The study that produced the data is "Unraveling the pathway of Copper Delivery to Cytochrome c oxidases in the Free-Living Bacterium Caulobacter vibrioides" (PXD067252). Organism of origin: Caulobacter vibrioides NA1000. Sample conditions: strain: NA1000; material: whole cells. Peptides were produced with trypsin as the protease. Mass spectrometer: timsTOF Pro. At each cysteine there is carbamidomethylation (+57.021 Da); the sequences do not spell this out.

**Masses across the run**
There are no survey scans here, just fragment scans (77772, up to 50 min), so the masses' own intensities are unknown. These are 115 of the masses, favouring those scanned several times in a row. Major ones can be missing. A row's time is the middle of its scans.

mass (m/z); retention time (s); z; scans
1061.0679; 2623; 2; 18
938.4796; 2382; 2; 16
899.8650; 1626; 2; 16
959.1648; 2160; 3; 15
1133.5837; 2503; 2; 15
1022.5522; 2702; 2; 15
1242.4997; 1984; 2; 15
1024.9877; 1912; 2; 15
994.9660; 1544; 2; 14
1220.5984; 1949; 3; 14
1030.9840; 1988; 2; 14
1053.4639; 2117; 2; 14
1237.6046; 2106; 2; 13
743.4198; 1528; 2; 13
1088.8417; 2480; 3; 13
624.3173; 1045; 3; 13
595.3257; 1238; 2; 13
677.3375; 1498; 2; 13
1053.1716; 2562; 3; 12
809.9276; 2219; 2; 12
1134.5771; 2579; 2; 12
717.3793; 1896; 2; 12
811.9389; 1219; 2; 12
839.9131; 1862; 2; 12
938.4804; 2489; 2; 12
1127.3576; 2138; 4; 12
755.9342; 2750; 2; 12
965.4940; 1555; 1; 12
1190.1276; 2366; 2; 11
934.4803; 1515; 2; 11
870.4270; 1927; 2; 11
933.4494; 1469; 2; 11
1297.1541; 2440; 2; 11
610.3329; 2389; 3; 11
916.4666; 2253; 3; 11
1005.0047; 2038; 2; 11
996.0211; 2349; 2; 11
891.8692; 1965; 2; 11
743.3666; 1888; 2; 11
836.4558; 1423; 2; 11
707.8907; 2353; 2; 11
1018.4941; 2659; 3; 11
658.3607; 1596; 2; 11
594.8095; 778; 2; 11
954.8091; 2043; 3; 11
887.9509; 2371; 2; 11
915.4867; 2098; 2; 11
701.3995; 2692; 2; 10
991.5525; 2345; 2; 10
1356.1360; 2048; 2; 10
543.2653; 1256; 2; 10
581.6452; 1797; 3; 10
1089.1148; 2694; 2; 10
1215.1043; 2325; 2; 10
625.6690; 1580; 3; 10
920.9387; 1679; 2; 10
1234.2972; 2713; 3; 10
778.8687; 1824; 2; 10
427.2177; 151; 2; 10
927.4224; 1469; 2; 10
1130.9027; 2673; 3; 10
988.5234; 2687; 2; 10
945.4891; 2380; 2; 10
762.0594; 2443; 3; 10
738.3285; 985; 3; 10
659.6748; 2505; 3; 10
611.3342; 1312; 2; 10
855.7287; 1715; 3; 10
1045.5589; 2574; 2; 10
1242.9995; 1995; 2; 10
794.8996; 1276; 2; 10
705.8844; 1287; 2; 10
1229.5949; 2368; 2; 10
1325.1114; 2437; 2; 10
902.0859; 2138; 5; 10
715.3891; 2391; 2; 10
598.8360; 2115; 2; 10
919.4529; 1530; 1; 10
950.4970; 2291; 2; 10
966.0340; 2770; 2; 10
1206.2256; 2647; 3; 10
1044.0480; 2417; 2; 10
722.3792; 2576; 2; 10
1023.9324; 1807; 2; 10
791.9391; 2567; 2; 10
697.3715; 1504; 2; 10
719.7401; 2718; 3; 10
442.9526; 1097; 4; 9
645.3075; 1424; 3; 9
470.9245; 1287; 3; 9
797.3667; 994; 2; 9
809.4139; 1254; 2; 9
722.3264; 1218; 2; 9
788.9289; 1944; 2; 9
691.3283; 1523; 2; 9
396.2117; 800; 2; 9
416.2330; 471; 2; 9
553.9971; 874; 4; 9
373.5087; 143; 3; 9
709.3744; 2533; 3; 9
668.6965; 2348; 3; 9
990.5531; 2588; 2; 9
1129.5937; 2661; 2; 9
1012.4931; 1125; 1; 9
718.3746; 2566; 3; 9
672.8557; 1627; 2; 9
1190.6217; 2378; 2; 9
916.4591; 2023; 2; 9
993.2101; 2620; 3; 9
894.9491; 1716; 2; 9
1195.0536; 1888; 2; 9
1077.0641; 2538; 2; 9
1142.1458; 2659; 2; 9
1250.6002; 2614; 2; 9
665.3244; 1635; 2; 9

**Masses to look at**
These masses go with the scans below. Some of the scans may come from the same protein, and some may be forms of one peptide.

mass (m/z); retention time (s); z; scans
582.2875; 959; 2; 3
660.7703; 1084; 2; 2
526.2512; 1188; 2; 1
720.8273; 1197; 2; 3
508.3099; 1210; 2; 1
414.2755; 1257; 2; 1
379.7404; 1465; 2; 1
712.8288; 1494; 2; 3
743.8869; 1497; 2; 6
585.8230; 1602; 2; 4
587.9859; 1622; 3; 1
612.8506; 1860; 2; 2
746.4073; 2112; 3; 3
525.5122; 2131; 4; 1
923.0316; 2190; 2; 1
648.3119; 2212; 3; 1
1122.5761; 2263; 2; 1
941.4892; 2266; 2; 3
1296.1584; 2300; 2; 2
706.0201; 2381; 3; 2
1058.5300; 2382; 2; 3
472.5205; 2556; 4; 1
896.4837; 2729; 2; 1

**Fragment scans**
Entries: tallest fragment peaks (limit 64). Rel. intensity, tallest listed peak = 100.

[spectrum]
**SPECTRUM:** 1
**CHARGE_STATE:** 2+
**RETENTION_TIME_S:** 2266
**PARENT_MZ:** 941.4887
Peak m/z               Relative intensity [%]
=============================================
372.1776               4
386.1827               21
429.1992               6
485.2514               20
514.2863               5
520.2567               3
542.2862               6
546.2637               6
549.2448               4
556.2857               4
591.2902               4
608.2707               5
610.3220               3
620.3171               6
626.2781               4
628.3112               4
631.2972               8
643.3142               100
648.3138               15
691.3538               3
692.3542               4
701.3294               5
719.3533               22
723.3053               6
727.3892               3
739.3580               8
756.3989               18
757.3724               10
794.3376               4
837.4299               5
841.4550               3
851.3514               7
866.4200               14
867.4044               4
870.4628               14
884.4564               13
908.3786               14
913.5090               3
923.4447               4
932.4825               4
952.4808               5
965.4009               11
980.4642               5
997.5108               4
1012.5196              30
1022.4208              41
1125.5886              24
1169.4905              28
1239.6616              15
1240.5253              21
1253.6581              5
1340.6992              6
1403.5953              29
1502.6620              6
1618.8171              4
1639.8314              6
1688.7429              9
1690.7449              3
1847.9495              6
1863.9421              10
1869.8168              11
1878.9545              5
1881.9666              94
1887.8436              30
Rank 1: LEEGLSQLAGQIPGGDAAR, 99%
Source protein: Polyhydroxyalkanoic acid system protein (CCNA_03213, A0A0H3CCJ7)
Ion assignments: 372.1776 b3, 429.1992 b4, 514.2863 a5, 542.2862 b5, 546.2637 y6, 626.2781 y7-NH3, 643.3142 y7, 727.3892 y15++, 739.3580 b7-H2O, 756.3989 y8, 757.3724 b7, 870.4628 b8, 884.4564 y9, 932.4825 p-H2O++, 1012.5196 y11, 1125.5886 y12, 1239.6616 b12, 1253.6581 y13, 1340.6992 y14, 1618.8171 b17-H2O, 1639.8314 y17, 1881.9666 p

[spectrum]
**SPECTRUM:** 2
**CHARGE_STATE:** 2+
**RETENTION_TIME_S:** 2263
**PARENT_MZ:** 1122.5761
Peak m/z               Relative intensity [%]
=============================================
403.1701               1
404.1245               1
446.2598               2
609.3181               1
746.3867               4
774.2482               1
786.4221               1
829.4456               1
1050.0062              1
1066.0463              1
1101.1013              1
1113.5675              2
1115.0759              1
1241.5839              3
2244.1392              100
Rank 1: KIDLVESEGILDADHYGLEK, 60%
Source protein: Lon protease (lon, B8GX12), if the peptide is right
Ion assignments: 446.2598 y4, 609.3181 y5, 746.3867 y6, 1050.0062 y19-NH3++, 1113.5675 p-H2O++, 2244.1392 p

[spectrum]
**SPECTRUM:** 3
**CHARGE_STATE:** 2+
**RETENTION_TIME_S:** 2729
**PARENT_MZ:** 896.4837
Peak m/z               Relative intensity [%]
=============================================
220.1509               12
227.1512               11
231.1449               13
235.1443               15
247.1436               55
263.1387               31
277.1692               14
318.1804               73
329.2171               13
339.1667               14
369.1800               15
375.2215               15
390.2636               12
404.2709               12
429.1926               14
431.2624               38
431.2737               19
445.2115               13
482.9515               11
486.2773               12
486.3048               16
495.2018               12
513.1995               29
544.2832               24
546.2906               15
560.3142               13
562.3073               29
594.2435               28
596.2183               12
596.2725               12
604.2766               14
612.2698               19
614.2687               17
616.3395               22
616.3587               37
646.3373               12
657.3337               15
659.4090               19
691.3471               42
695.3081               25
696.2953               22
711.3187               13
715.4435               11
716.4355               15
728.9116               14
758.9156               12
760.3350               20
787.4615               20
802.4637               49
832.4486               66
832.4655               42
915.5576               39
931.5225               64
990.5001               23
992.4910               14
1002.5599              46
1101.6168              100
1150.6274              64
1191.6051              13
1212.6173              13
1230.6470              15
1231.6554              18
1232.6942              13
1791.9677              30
Rank 1: VFALMEGEISVLQVEK, 99%
Source protein: Lon protease (lon, B8GX12)
Ion assignments: 247.1436 b2, 318.1804 b3, 375.2215 y3, 431.2624 b4, 445.2115 internal ALME, 562.3073 b5, 616.3587 y5, 691.3471 b6, 715.4435 y6, 802.4637 y7, 915.5576 y8, 990.5001 b9, 1101.6168 y10, 1230.6470 y11, 1231.6554 y11 isotope

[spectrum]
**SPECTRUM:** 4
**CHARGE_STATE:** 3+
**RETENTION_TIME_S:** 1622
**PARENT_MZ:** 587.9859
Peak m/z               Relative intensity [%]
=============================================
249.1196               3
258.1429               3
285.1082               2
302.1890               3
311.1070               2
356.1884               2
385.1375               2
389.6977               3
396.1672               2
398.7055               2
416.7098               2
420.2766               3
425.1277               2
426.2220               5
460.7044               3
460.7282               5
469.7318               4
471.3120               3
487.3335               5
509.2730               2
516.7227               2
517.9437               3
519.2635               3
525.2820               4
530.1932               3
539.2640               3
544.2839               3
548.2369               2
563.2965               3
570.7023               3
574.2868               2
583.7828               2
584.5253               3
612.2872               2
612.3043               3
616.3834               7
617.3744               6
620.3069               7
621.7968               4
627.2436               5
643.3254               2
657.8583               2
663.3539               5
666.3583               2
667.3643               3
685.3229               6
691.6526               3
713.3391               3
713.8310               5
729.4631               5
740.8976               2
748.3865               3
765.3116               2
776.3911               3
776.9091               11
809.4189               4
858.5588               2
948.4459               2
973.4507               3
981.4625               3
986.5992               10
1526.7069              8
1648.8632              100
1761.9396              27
Rank 1: IPGYTEDEKLEIAKR, 99%
Source protein: Lon protease (lon, B8GX12)
Ion assignments: 420.2766 y7-H2O++, 487.3335 y4, 548.2369 internal PGYTE, 616.3834 y5, 657.8583 y11-NH3++, 666.3583 y11++, 729.4631 y6, 776.3911 y13++, 986.5992 y8, 1648.8632 y14, 1761.9396 p
Probably mixed in: FEKPASYTGEDSVEFHVHGGR (4+), giving 426.2220 y4, 809.4189 y7, 981.4625 b9, 1526.7069 y14

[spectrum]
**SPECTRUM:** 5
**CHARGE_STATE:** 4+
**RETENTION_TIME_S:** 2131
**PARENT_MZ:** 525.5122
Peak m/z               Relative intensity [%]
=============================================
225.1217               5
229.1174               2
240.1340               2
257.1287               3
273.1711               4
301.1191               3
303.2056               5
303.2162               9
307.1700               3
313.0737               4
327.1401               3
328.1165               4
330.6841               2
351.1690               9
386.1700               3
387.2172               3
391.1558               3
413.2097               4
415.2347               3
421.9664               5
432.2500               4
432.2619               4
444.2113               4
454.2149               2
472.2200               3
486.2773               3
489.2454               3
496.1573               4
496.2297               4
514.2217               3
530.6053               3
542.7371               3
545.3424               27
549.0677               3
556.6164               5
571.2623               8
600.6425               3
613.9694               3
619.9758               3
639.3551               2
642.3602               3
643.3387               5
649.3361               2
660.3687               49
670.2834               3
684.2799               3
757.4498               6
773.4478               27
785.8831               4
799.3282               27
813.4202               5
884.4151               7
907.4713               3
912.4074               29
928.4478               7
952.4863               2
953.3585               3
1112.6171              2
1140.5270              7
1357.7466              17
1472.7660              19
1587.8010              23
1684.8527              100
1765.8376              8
Rank 1: ELGDPDDARDELIDLEKR, 99%
Source protein: Lon protease (lon, B8GX12)
Ion assignments: 225.1217 b2-H2O, 229.1174 internal ID, 273.1711 y4++, 303.2162 y2, 328.1165 internal DPD, 330.6841 y5++, 415.2347 y3-NH3, 432.2619 y3, 542.7371 b10++, 545.3424 y4, 600.6425 y15+++, 642.3602 y5-H2O, 643.3387 y5-NH3, 660.3687 y5, 670.2834 internal PDDARD, 773.4478 y6, 785.8831 y13-NH3++, 1357.7466 y11, 1472.7660 y12, 1587.8010 y13, 1684.8527 y14

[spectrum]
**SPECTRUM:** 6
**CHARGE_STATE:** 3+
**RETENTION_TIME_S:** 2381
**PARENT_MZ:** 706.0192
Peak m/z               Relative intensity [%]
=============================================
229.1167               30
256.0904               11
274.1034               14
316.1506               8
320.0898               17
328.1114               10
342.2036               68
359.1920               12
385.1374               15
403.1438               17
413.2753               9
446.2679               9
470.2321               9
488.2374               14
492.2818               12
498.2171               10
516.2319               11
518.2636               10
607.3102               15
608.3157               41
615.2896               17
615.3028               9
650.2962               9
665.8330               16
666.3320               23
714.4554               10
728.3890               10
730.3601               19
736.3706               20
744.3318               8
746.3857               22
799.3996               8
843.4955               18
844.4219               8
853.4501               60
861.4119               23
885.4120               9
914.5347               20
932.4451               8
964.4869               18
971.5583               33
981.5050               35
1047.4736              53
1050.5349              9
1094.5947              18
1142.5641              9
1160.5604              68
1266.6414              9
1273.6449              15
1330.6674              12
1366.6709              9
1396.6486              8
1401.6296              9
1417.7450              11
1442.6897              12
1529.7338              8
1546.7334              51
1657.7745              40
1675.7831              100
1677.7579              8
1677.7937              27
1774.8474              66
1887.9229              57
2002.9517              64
Rank 1: IDLVESEGILDADHYGLEK, 99%
Source protein: Lon protease (lon, B8GX12)
Ion assignments: 229.1167 b2, 274.1034 internal SEG, 316.1506 internal VES, 342.2036 b3, 403.1438 internal ESEG, 446.2679 y4, 665.8330 y12++, 666.3320 y12++ isotope, 730.3601 y13++, 746.3857 y6, 861.4119 y7, 932.4451 y8, 1047.4736 y9, 1142.5641 y10-H2O, 1160.5604 y10, 1273.6449 y11, 1330.6674 y12, 1442.6897 y13-NH3, 1529.7338 y14-NH3, 1546.7334 y14, 1657.7745 y15-H2O, 1675.7831 y15, 1774.8474 y16, 1887.9229 y17, 2002.9517 y18

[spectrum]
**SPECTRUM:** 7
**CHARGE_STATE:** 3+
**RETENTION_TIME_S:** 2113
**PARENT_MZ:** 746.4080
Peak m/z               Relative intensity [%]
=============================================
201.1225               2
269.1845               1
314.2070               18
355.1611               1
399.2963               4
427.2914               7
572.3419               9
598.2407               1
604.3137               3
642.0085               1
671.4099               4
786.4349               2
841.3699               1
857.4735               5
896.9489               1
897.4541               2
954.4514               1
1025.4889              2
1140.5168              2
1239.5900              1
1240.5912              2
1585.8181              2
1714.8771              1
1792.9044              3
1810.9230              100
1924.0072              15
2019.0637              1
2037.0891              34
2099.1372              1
Rank 1: TVLIPQENEKDLADVPQTVK, 90%
Source protein: Lon protease (lon, B8GX12)
Ion assignments: 201.1225 b2, 314.2070 b3, 355.1611 internal PQE, 399.2963 a4, 427.2914 b4, 572.3419 y5, 642.0085 y17+++, 671.4099 y6, 786.4349 y7, 857.4735 y8, 897.4541 y16-NH3++, 1585.8181 y14, 1792.9044 y16-H2O, 1810.9230 y16, 1924.0072 y17, 2019.0637 y18-H2O, 2037.0891 y18

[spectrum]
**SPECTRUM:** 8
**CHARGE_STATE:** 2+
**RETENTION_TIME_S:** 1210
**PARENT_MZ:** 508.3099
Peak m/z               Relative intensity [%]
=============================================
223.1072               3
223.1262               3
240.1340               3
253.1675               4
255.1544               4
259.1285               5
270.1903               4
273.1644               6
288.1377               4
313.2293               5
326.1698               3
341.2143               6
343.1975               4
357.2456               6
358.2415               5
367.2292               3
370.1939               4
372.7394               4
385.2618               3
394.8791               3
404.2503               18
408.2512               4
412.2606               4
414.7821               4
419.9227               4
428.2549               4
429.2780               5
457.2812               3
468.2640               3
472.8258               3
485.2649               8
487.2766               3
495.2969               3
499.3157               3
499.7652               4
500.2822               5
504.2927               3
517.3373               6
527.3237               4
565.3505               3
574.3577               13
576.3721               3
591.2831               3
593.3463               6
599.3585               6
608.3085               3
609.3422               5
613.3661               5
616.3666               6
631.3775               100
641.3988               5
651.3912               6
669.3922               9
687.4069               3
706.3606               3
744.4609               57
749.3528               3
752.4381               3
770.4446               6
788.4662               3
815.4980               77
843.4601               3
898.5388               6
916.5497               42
Rank 1: VTAIGGLKEK, 99%
Source protein: Lon protease (lon, B8GX12)
Ion assignments: 259.1285 y2-NH3, 343.1975 internal TAIG, 367.2292 b4-H2O, 372.7394 y7++, 404.2503 y3, 408.2512 y8++, 499.3157 y4-H2O, 517.3373 y4, 574.3577 y5, 613.3661 y6-H2O, 631.3775 y6, 744.4609 y7, 815.4980 y8, 898.5388 y9-H2O, 916.5497 y9

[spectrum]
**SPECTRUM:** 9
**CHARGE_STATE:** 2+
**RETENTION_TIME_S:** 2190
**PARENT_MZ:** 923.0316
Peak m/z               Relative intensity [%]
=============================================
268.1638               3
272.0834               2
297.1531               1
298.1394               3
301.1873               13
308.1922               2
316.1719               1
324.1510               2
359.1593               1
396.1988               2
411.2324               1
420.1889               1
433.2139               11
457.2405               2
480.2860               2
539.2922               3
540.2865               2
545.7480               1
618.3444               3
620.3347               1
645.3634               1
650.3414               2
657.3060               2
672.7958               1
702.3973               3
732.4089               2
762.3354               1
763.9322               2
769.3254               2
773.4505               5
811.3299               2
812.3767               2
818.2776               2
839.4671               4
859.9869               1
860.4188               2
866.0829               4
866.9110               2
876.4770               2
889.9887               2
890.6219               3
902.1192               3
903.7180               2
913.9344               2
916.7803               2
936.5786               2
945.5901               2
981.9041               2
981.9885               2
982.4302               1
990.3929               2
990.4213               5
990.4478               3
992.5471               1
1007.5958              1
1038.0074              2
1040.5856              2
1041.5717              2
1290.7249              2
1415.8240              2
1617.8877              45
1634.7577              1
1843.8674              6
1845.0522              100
Rank 1: KVPPEALASIPQIAEPGK, 60%
Source protein: Lon protease (lon, B8GX12), if the peptide is right
Ion assignments: 298.1394 internal PEA, 301.1873 y3, 308.1922 b3-NH3, 763.9322 b15-H2O++, 839.4671 y8, 876.4770 b9-NH3, 1415.8240 b14, 1617.8877 y16, 1845.0522 p

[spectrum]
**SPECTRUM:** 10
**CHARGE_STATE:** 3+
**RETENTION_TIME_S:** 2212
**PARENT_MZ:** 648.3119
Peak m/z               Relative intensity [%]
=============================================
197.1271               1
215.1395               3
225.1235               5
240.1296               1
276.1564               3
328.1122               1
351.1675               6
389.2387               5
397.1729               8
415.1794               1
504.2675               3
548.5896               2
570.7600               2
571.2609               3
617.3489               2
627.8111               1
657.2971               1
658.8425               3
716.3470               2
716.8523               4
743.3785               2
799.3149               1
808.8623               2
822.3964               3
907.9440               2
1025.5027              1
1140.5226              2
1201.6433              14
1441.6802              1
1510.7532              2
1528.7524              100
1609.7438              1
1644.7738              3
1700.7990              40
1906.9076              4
Against scan 5, this peptide measures about 156.11 Da lighter. Shifted by that mass: scan 5's y3 to 276.1564 (y2 here), y4 to 389.2387 (y3 here), y5 to 504.2675 (y4 here), y6 to 617.3489 (y5 here), y11 to 1201.6433 (y10 here).
Rank 1: ELGDPDDARDELIDLEK, 99%
Source protein: Lon protease (lon, B8GX12)
Ion assignments: 215.1395 a2, 225.1235 b2-H2O, 276.1564 y2, 328.1122 internal DPD, 389.2387 y3, 397.1729 b4-H2O, 415.1794 b4, 504.2675 y4, 617.3489 y5, 658.8425 y11++, 716.3470 y12++, 822.3964 y14++, 1201.6433 y10, 1510.7532 y13-H2O, 1528.7524 y13, 1700.7990 y15

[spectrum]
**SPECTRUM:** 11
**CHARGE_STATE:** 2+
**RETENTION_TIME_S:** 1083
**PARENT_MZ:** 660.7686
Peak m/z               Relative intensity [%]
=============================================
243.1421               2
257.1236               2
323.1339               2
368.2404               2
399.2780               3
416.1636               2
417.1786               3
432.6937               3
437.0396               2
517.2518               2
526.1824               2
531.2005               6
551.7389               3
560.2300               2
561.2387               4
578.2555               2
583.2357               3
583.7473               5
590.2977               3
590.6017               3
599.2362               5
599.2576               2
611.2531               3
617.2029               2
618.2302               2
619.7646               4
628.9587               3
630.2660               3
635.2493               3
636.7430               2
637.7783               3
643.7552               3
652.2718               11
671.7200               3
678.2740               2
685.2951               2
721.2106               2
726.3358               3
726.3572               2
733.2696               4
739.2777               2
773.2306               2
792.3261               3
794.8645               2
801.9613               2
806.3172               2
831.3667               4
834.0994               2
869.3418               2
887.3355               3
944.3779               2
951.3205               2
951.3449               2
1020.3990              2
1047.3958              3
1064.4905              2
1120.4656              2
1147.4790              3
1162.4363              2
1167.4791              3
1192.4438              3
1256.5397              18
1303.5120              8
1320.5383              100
Rank 1: KDDGDSDAM[Oxidation]LTH, 90%
Source protein: Lon protease (lon, B8GX12)
Ion assignments: 257.1236 y2, 517.2518 y4, 531.2005 b5, 583.2357 b11++, 618.2302 b6, 652.2718 p-NH3++, 685.2951 y6-H2O, 726.3358 y7-CH4SO, 733.2696 b7, 887.3355 b9-CH4SO, 944.3779 y9-H2O, 951.3449 b9, 1047.3958 b10-NH3, 1147.4790 b11-H2O, 1192.4438 y11, 1320.5383 p

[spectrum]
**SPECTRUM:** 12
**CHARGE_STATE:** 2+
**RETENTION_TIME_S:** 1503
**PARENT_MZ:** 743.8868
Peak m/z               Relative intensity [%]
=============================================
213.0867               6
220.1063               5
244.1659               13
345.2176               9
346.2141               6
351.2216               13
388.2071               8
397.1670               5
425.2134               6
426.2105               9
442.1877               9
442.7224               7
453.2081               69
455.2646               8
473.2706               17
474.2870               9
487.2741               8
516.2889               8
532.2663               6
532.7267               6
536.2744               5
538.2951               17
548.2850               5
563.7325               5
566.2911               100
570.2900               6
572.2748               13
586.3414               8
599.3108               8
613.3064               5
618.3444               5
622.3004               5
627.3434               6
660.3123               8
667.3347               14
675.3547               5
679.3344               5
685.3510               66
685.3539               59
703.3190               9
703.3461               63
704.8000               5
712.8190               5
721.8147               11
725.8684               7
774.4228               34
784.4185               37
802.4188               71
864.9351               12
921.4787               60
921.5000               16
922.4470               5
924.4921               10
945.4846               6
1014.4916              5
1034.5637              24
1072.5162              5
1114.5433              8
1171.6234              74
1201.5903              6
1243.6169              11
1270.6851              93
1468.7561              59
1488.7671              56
Rank 1: TDVHIHVPDGATPK, 99%
Source protein: Lon protease (lon, B8GX12)
Ion assignments: 213.0867 internal PD, 244.1659 y2, 345.2176 y3, 388.2071 internal HIH, 425.2134 a4, 453.2081 b4, 455.2646 y5-H2O, 473.2706 y5, 487.2741 internal VHIH, 538.2951 a5, 548.2850 b5-H2O, 566.2911 b5, 570.2900 y6-H2O, 613.3064 b12-H2O++, 622.3004 b12++, 627.3434 y12-NH3++, 667.3347 y7-H2O, 675.3547 a6, 685.3510 y7, 703.3461 b6, 774.4228 a7, 784.4185 y8, 802.4188 b7, 921.4787 y9, 1014.4916 b9, 1034.5637 y10, 1171.6234 y11, 1243.6169 b12, 1270.6851 y12

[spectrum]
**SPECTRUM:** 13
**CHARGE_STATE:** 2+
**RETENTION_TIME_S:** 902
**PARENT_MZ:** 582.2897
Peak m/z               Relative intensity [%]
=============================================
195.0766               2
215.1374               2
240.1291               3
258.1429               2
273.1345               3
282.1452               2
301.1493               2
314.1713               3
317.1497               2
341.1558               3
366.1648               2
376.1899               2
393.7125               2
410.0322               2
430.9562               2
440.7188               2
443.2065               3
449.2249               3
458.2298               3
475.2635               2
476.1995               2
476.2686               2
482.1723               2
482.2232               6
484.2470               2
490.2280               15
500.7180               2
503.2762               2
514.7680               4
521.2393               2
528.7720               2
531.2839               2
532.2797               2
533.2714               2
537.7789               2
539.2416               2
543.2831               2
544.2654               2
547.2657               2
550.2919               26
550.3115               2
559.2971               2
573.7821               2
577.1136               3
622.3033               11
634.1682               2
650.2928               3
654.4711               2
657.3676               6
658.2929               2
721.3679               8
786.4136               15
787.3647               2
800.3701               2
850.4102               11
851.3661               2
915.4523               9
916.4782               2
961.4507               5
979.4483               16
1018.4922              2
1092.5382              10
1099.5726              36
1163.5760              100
Rank 1: ALEEVM[Oxidation]RGDK, 99%
Source protein: Lon protease (lon, B8GX12)
Ion assignments: 301.1493 y3-H2O, 314.1713 b3, 458.2298 y8-CH4SO++, 475.2635 y4, 490.2280 y8++, 550.2919 p-CH4SO++, 573.7821 p-NH3++, 622.3033 y5, 657.3676 y6-CH4SO, 721.3679 y6, 786.4136 y7-CH4SO, 850.4102 y7, 915.4523 y8-CH4SO, 961.4507 y8-H2O, 979.4483 y8, 1092.5382 y9, 1163.5760 p

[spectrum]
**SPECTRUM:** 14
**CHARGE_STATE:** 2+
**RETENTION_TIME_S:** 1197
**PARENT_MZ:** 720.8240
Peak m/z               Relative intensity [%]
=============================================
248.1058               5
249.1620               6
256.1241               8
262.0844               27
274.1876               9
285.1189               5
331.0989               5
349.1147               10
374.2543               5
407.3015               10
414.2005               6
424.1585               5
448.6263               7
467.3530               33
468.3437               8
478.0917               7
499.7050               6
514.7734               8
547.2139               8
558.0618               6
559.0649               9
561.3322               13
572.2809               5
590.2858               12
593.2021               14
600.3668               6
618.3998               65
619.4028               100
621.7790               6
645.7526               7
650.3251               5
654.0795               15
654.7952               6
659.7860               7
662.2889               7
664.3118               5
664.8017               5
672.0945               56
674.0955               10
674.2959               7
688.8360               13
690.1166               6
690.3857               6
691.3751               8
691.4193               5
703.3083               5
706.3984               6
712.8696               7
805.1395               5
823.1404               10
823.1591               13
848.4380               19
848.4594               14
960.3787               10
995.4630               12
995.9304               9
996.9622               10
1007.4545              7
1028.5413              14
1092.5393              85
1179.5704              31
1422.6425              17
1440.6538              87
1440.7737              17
Rank 1: NM[Oxidation]SPM[Oxidation]SAESTVVR, 99%
Source protein: Lon protease (lon, B8GX12)
Ion assignments: 262.0844 b2, 274.1876 y2, 285.1189 b3-CH4SO, 349.1147 b3, 561.3322 y5, 590.2858 y11++, 593.2021 b5, 654.7952 y12-H2O++, 690.3857 y6, 848.4380 y8, 995.4630 y9, 1092.5393 y10, 1179.5704 y11

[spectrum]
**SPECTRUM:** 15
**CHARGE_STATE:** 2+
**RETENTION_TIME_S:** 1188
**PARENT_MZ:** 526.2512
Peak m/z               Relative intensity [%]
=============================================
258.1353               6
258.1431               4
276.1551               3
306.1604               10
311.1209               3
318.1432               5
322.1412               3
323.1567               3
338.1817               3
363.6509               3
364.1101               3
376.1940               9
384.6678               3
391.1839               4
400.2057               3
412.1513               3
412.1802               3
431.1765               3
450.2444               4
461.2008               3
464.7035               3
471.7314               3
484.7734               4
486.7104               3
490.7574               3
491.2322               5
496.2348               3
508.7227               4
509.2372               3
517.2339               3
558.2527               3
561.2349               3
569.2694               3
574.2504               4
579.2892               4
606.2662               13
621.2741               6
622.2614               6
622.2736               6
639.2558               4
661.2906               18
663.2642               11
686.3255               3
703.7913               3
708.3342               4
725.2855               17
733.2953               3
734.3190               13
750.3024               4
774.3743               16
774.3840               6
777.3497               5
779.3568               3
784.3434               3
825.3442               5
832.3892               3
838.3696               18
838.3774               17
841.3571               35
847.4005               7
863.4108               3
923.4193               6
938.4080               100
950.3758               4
Rank 1: IPGYTEDEK, 99%
Source protein: Lon protease (lon, B8GX12)
Ion assignments: 258.1431 y2-H2O, 276.1551 y2, 318.1432 internal PGY, 322.1412 internal GYT, 391.1839 y3, 412.1802 y7-H2O++, 461.2008 y8-NH3++, 621.2741 y5, 663.2642 internal PGYTED, 784.3434 y6, 841.3571 y7, 938.4080 y8

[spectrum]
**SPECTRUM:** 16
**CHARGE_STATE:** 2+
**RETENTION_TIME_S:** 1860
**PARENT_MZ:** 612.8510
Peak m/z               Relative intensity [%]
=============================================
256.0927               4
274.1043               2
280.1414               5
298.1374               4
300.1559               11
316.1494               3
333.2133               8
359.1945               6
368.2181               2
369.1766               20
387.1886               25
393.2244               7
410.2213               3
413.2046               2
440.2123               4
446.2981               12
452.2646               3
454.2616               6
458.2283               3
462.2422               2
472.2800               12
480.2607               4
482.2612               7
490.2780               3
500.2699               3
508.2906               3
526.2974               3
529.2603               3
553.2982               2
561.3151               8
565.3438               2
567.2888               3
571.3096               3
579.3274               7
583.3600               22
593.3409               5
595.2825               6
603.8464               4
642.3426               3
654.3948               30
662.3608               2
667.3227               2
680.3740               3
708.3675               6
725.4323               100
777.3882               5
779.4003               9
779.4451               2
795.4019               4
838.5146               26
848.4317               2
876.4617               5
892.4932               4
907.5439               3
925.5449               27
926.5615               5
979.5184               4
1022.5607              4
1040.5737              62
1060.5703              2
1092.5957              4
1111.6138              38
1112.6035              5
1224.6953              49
Rank 1: LADSIAAHLSVK, 99%
Source protein: Lon protease (lon, B8GX12)
Ion assignments: 256.0927 internal ADS-H2O, 274.1043 internal ADS, 280.1414 internal AAH, 300.1559 b3, 316.1494 internal DSI, 333.2133 y3, 359.1945 a4, 369.1766 b4-H2O, 387.1886 b4, 393.2244 internal IAAH, 446.2981 y4, 472.2800 a5, 482.2612 b5-H2O, 500.2699 b5, 553.2982 b6-H2O, 565.3438 y5-H2O, 571.3096 b6, 583.3600 y5, 603.8464 p-H2O++, 642.3426 b7, 654.3948 y6, 725.4323 y7, 779.4003 b8, 838.5146 y8, 892.4932 b9, 907.5439 y9-H2O, 925.5449 y9, 979.5184 b10, 1022.5607 y10-H2O, 1040.5737 y10, 1060.5703 b11-H2O, 1111.6138 y11, 1224.6953 p

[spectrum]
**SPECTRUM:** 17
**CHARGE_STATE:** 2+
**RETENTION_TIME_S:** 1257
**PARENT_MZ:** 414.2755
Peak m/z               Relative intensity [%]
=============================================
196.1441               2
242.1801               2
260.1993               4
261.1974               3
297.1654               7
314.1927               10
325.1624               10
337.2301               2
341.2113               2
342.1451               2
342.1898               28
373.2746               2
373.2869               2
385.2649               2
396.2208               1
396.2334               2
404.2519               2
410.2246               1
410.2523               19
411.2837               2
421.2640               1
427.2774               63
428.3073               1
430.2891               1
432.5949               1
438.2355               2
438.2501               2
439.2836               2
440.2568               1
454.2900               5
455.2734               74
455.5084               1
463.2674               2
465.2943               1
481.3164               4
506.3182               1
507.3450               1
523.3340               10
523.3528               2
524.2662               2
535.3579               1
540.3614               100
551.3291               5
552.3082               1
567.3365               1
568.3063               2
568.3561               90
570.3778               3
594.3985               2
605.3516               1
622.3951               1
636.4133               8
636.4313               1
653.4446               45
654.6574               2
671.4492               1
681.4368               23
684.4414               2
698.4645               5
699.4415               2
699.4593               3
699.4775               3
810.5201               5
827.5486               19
Rank 1: RGQLLLK, 98%
Source protein: Polyhydroxyalkanoic acid system protein (CCNA_03213, A0A0H3CCJ7)
Ion assignments: 260.1993 y2, 314.1927 a3, 325.1624 b3-NH3, 342.1898 b3, 373.2869 y3, 427.2774 a4, 438.2501 b4-NH3, 455.2734 b4, 540.3614 a5, 551.3291 b5-NH3, 568.3561 b5, 653.4446 a6, 671.4492 y6, 681.4368 b6, 827.5486 p

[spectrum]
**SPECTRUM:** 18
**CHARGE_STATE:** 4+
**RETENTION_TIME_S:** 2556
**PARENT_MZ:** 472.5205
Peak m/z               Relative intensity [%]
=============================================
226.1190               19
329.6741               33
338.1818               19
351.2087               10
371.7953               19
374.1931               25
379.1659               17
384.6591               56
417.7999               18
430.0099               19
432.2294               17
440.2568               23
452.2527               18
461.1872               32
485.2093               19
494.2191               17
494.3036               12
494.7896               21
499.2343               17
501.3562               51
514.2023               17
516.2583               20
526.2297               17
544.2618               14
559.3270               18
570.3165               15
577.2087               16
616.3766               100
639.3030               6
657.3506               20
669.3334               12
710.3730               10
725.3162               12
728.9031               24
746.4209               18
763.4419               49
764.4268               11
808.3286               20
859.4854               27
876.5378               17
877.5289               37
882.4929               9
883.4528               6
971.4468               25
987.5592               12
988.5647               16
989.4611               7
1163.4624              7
Rank 1: IGDKQNLLEIFDVVKR, 90%
Source protein: Lon protease (lon, B8GX12)
Ion assignments: 501.3562 y4, 616.3766 y5, 639.3030 b6-NH3, 728.9031 y12-NH3++, 746.4209 y6-NH3, 763.4419 y6, 876.5378 y7, 882.4929 b8, 987.5592 y8-H2O, 988.5647 y8-NH3

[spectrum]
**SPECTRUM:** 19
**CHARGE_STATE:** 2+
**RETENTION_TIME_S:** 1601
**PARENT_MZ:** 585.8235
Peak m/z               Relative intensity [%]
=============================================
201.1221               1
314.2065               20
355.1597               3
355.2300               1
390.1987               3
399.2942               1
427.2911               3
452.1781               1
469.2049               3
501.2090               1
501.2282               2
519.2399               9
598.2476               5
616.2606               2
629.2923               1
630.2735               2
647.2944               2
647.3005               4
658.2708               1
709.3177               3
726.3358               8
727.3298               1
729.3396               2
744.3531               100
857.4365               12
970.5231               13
Relative to scan 7, this peptide measures about 1066.57 Da lighter. The peaks in common include that scan's b2, b3 and b4. Shifted by that mass: scan 7's y14 to 519.2399 (y4 here), y16 to 744.3531 (y6 here), y17 to 857.4365 (y7 here), y18 to 970.5231 (y8 here).
Rank 1: TVLIPQENEK, 99%
Source protein: Lon protease (lon, B8GX12)
Ion assignments: 201.1221 b2, 314.2065 b3, 355.1597 internal PQE, 390.1987 y3, 399.2942 a4, 427.2911 b4, 469.2049 internal PQEN, 501.2282 y4-H2O, 519.2399 y4, 598.2476 internal PQENE, 629.2923 y5-H2O, 630.2735 y5-NH3, 647.3005 y5, 726.3358 y6-H2O, 727.3298 y6-NH3, 744.3531 y6, 857.4365 y7, 970.5231 y8

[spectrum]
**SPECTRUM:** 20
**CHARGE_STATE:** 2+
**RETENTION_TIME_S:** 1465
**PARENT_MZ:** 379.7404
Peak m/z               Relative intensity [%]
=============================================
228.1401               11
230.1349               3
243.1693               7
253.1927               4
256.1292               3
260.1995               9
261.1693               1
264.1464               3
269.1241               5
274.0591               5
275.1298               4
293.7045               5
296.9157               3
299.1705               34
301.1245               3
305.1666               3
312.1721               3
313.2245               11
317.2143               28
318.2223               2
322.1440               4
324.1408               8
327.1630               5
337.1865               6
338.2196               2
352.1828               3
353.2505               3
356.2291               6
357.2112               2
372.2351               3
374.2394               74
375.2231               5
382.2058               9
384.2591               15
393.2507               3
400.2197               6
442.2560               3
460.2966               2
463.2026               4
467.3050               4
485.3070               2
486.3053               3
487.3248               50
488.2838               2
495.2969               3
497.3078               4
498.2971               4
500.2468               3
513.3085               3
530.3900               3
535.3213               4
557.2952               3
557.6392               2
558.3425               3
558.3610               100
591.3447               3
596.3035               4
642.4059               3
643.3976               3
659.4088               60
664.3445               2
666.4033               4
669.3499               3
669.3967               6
Relative to scan 8, the neutral mass is about 257.14 Da lighter. Moved by the same mass: that scan's y4 to 260.1995 (y2 here), y5 to 317.2143 (y3 here), y6 to 374.2394 (y4 here), y7 to 487.3248 (y5 here), y8 to 558.3610 (y6 here).
Rank 1: VTAIGGLK, 99%
Source protein: Lon protease (lon, B8GX12)
Ion assignments: 243.1693 y2-NH3, 260.1995 y2, 299.1705 internal AIGG, 317.2143 y3, 356.2291 y4-H2O, 357.2112 y4-NH3, 374.2394 y4, 487.3248 y5, 558.3610 y6, 659.4088 y7

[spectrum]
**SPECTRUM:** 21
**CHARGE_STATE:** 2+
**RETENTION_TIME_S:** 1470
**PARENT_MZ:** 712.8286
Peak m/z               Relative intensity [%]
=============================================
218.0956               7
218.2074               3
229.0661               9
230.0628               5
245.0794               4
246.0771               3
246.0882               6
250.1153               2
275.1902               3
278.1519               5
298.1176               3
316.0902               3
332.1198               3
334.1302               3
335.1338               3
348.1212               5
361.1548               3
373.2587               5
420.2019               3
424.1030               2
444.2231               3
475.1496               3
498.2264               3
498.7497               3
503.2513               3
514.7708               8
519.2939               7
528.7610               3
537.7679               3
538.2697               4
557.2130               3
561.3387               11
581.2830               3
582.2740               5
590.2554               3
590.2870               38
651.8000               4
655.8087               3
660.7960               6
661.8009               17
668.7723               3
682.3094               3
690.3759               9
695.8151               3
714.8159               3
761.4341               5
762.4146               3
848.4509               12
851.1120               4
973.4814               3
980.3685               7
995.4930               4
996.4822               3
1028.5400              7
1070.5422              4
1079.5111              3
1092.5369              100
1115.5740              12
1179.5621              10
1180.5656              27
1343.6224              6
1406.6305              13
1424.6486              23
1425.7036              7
Against scan 14, this peptide measures about 15.99 Da lighter. The peaks in common include scan 14's y5, y6, y8, y10, y11 and y11++. Moved by the same mass: that scan's b2 to 246.0882.
Rank 1: NMSPM[Oxidation]SAESTVVR, 99%
Source protein: Lon protease (lon, B8GX12)
Ion assignments: 218.0956 a2, 229.0661 b2-NH3, 246.0882 b2, 316.0902 b3-NH3, 373.2587 y3, 537.7679 y10-H2O++, 561.3387 y5, 581.2830 y11-H2O++, 590.2870 y11++, 655.8087 y12++, 690.3759 y6, 848.4509 y8, 995.4930 y9, 1028.5400 y10-CH4SO, 1092.5369 y10, 1115.5740 y11-CH4SO, 1179.5621 y11, 1424.6486 p

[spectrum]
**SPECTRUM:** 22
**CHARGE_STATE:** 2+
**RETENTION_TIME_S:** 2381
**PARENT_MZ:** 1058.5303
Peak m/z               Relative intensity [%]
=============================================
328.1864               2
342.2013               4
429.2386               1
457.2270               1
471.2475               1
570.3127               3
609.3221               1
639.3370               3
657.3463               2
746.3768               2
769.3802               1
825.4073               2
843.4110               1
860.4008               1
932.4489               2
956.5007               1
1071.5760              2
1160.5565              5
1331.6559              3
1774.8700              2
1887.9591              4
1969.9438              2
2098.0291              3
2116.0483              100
The same neutral mass as scan 6, in a different charge state and at about the same time. The peaks in common include that scan's b3, y6, y8, y10, y16 and y17.
Rank 1: IDLVESEGILDADHYGLEK, 98%
Source protein: Lon protease (lon, B8GX12)
Ion assignments: 328.1864 internal DLV, 342.2013 b3, 429.2386 y4-NH3, 457.2270 internal DLVE, 570.3127 b5, 609.3221 y5, 639.3370 b6-H2O, 657.3463 b6, 746.3768 y6, 825.4073 b8-H2O, 843.4110 b8, 932.4489 y8, 956.5007 b9, 1160.5565 y10, 1774.8700 y16, 1887.9591 y17, 1969.9438 b18, 2116.0483 p

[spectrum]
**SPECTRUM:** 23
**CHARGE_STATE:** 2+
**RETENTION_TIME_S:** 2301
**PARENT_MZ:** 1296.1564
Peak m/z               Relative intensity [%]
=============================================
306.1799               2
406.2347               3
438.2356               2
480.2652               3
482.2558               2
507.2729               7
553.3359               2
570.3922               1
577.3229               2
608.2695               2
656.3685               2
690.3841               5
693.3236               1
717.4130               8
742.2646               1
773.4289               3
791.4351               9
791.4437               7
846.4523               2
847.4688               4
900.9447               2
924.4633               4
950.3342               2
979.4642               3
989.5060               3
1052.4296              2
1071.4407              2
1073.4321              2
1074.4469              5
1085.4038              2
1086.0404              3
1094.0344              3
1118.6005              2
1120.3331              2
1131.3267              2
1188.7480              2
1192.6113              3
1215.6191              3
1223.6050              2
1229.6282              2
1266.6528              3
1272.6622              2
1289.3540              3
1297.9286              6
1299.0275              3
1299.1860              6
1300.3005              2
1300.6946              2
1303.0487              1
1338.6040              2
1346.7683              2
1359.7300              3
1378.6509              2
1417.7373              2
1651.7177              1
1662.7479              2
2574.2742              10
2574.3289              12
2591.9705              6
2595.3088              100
Rank 1: HALTGPLTPVEWNEAEEPITTSAK, 90%
Source protein: Lon protease (lon, B8GX12)
Ion assignments: 406.2347 y4, 480.2652 b5, 507.2729 y5, 690.3841 b7, 717.4130 y7, 773.4289 b8-H2O, 791.4437 b8, 846.4523 y8, 900.9447 y16++

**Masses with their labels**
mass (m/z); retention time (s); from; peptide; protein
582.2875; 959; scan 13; ALEEVM[Oxidation]RGDK; lon
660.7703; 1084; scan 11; KDDGDSDAM[Oxidation]LTH; lon
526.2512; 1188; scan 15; IPGYTEDEK; lon
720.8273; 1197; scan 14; NM[Oxidation]SPM[Oxidation]SAESTVVR; lon
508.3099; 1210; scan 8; VTAIGGLKEK; lon
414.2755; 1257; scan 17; RGQLLLK; Polyhydroxyalkanoic acid system protein (A0A0H3CCJ7)
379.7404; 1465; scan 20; VTAIGGLK; lon
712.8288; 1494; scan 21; NMSPM[Oxidation]SAESTVVR; lon
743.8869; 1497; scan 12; TDVHIHVPDGATPK; lon
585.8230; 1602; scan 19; TVLIPQENEK; lon
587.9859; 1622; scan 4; IPGYTEDEKLEIAKR; lon
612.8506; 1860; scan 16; LADSIAAHLSVK; lon
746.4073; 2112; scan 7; TVLIPQENEKDLADVPQTVK; lon
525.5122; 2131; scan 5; ELGDPDDARDELIDLEKR; lon
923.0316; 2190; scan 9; KVPPEALASIPQIAEPGK (uncertain); lon, if the peptide is right
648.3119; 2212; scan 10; ELGDPDDARDELIDLEK; lon
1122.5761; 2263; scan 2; KIDLVESEGILDADHYGLEK (uncertain); lon, if the peptide is right
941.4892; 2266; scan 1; LEEGLSQLAGQIPGGDAAR; Polyhydroxyalkanoic acid system protein (A0A0H3CCJ7)
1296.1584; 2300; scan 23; HALTGPLTPVEWNEAEEPITTSAK; lon
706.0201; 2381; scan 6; IDLVESEGILDADHYGLEK; lon
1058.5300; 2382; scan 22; IDLVESEGILDADHYGLEK; lon
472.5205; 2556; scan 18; IGDKQNLLEIFDVVKR; lon
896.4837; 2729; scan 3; VFALMEGEISVLQVEK; lon

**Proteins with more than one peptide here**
- Scans 1 and 17: 2 peptides of Polyhydroxyalkanoic acid system protein (CCNA_03213, A0A0H3CCJ7). These scans cover residues 22-40 and 96-102 of its 102 residues.
- Scans 3, 4, 5, 6, 7, 8, 10, 11, 12, 13, 14, 15, 16, 18, 19, 20, 21, 22 and 23: 17 peptides of Lon protease (lon, B8GX12). These scans cover residues 35-44, 161-188, 192-207, 236-253, 276-288, 307-325, 486-500, 657-670, 708-717, 728-747 and 764-799 of its 799 residues. Scans 2 and 9 may belong here too.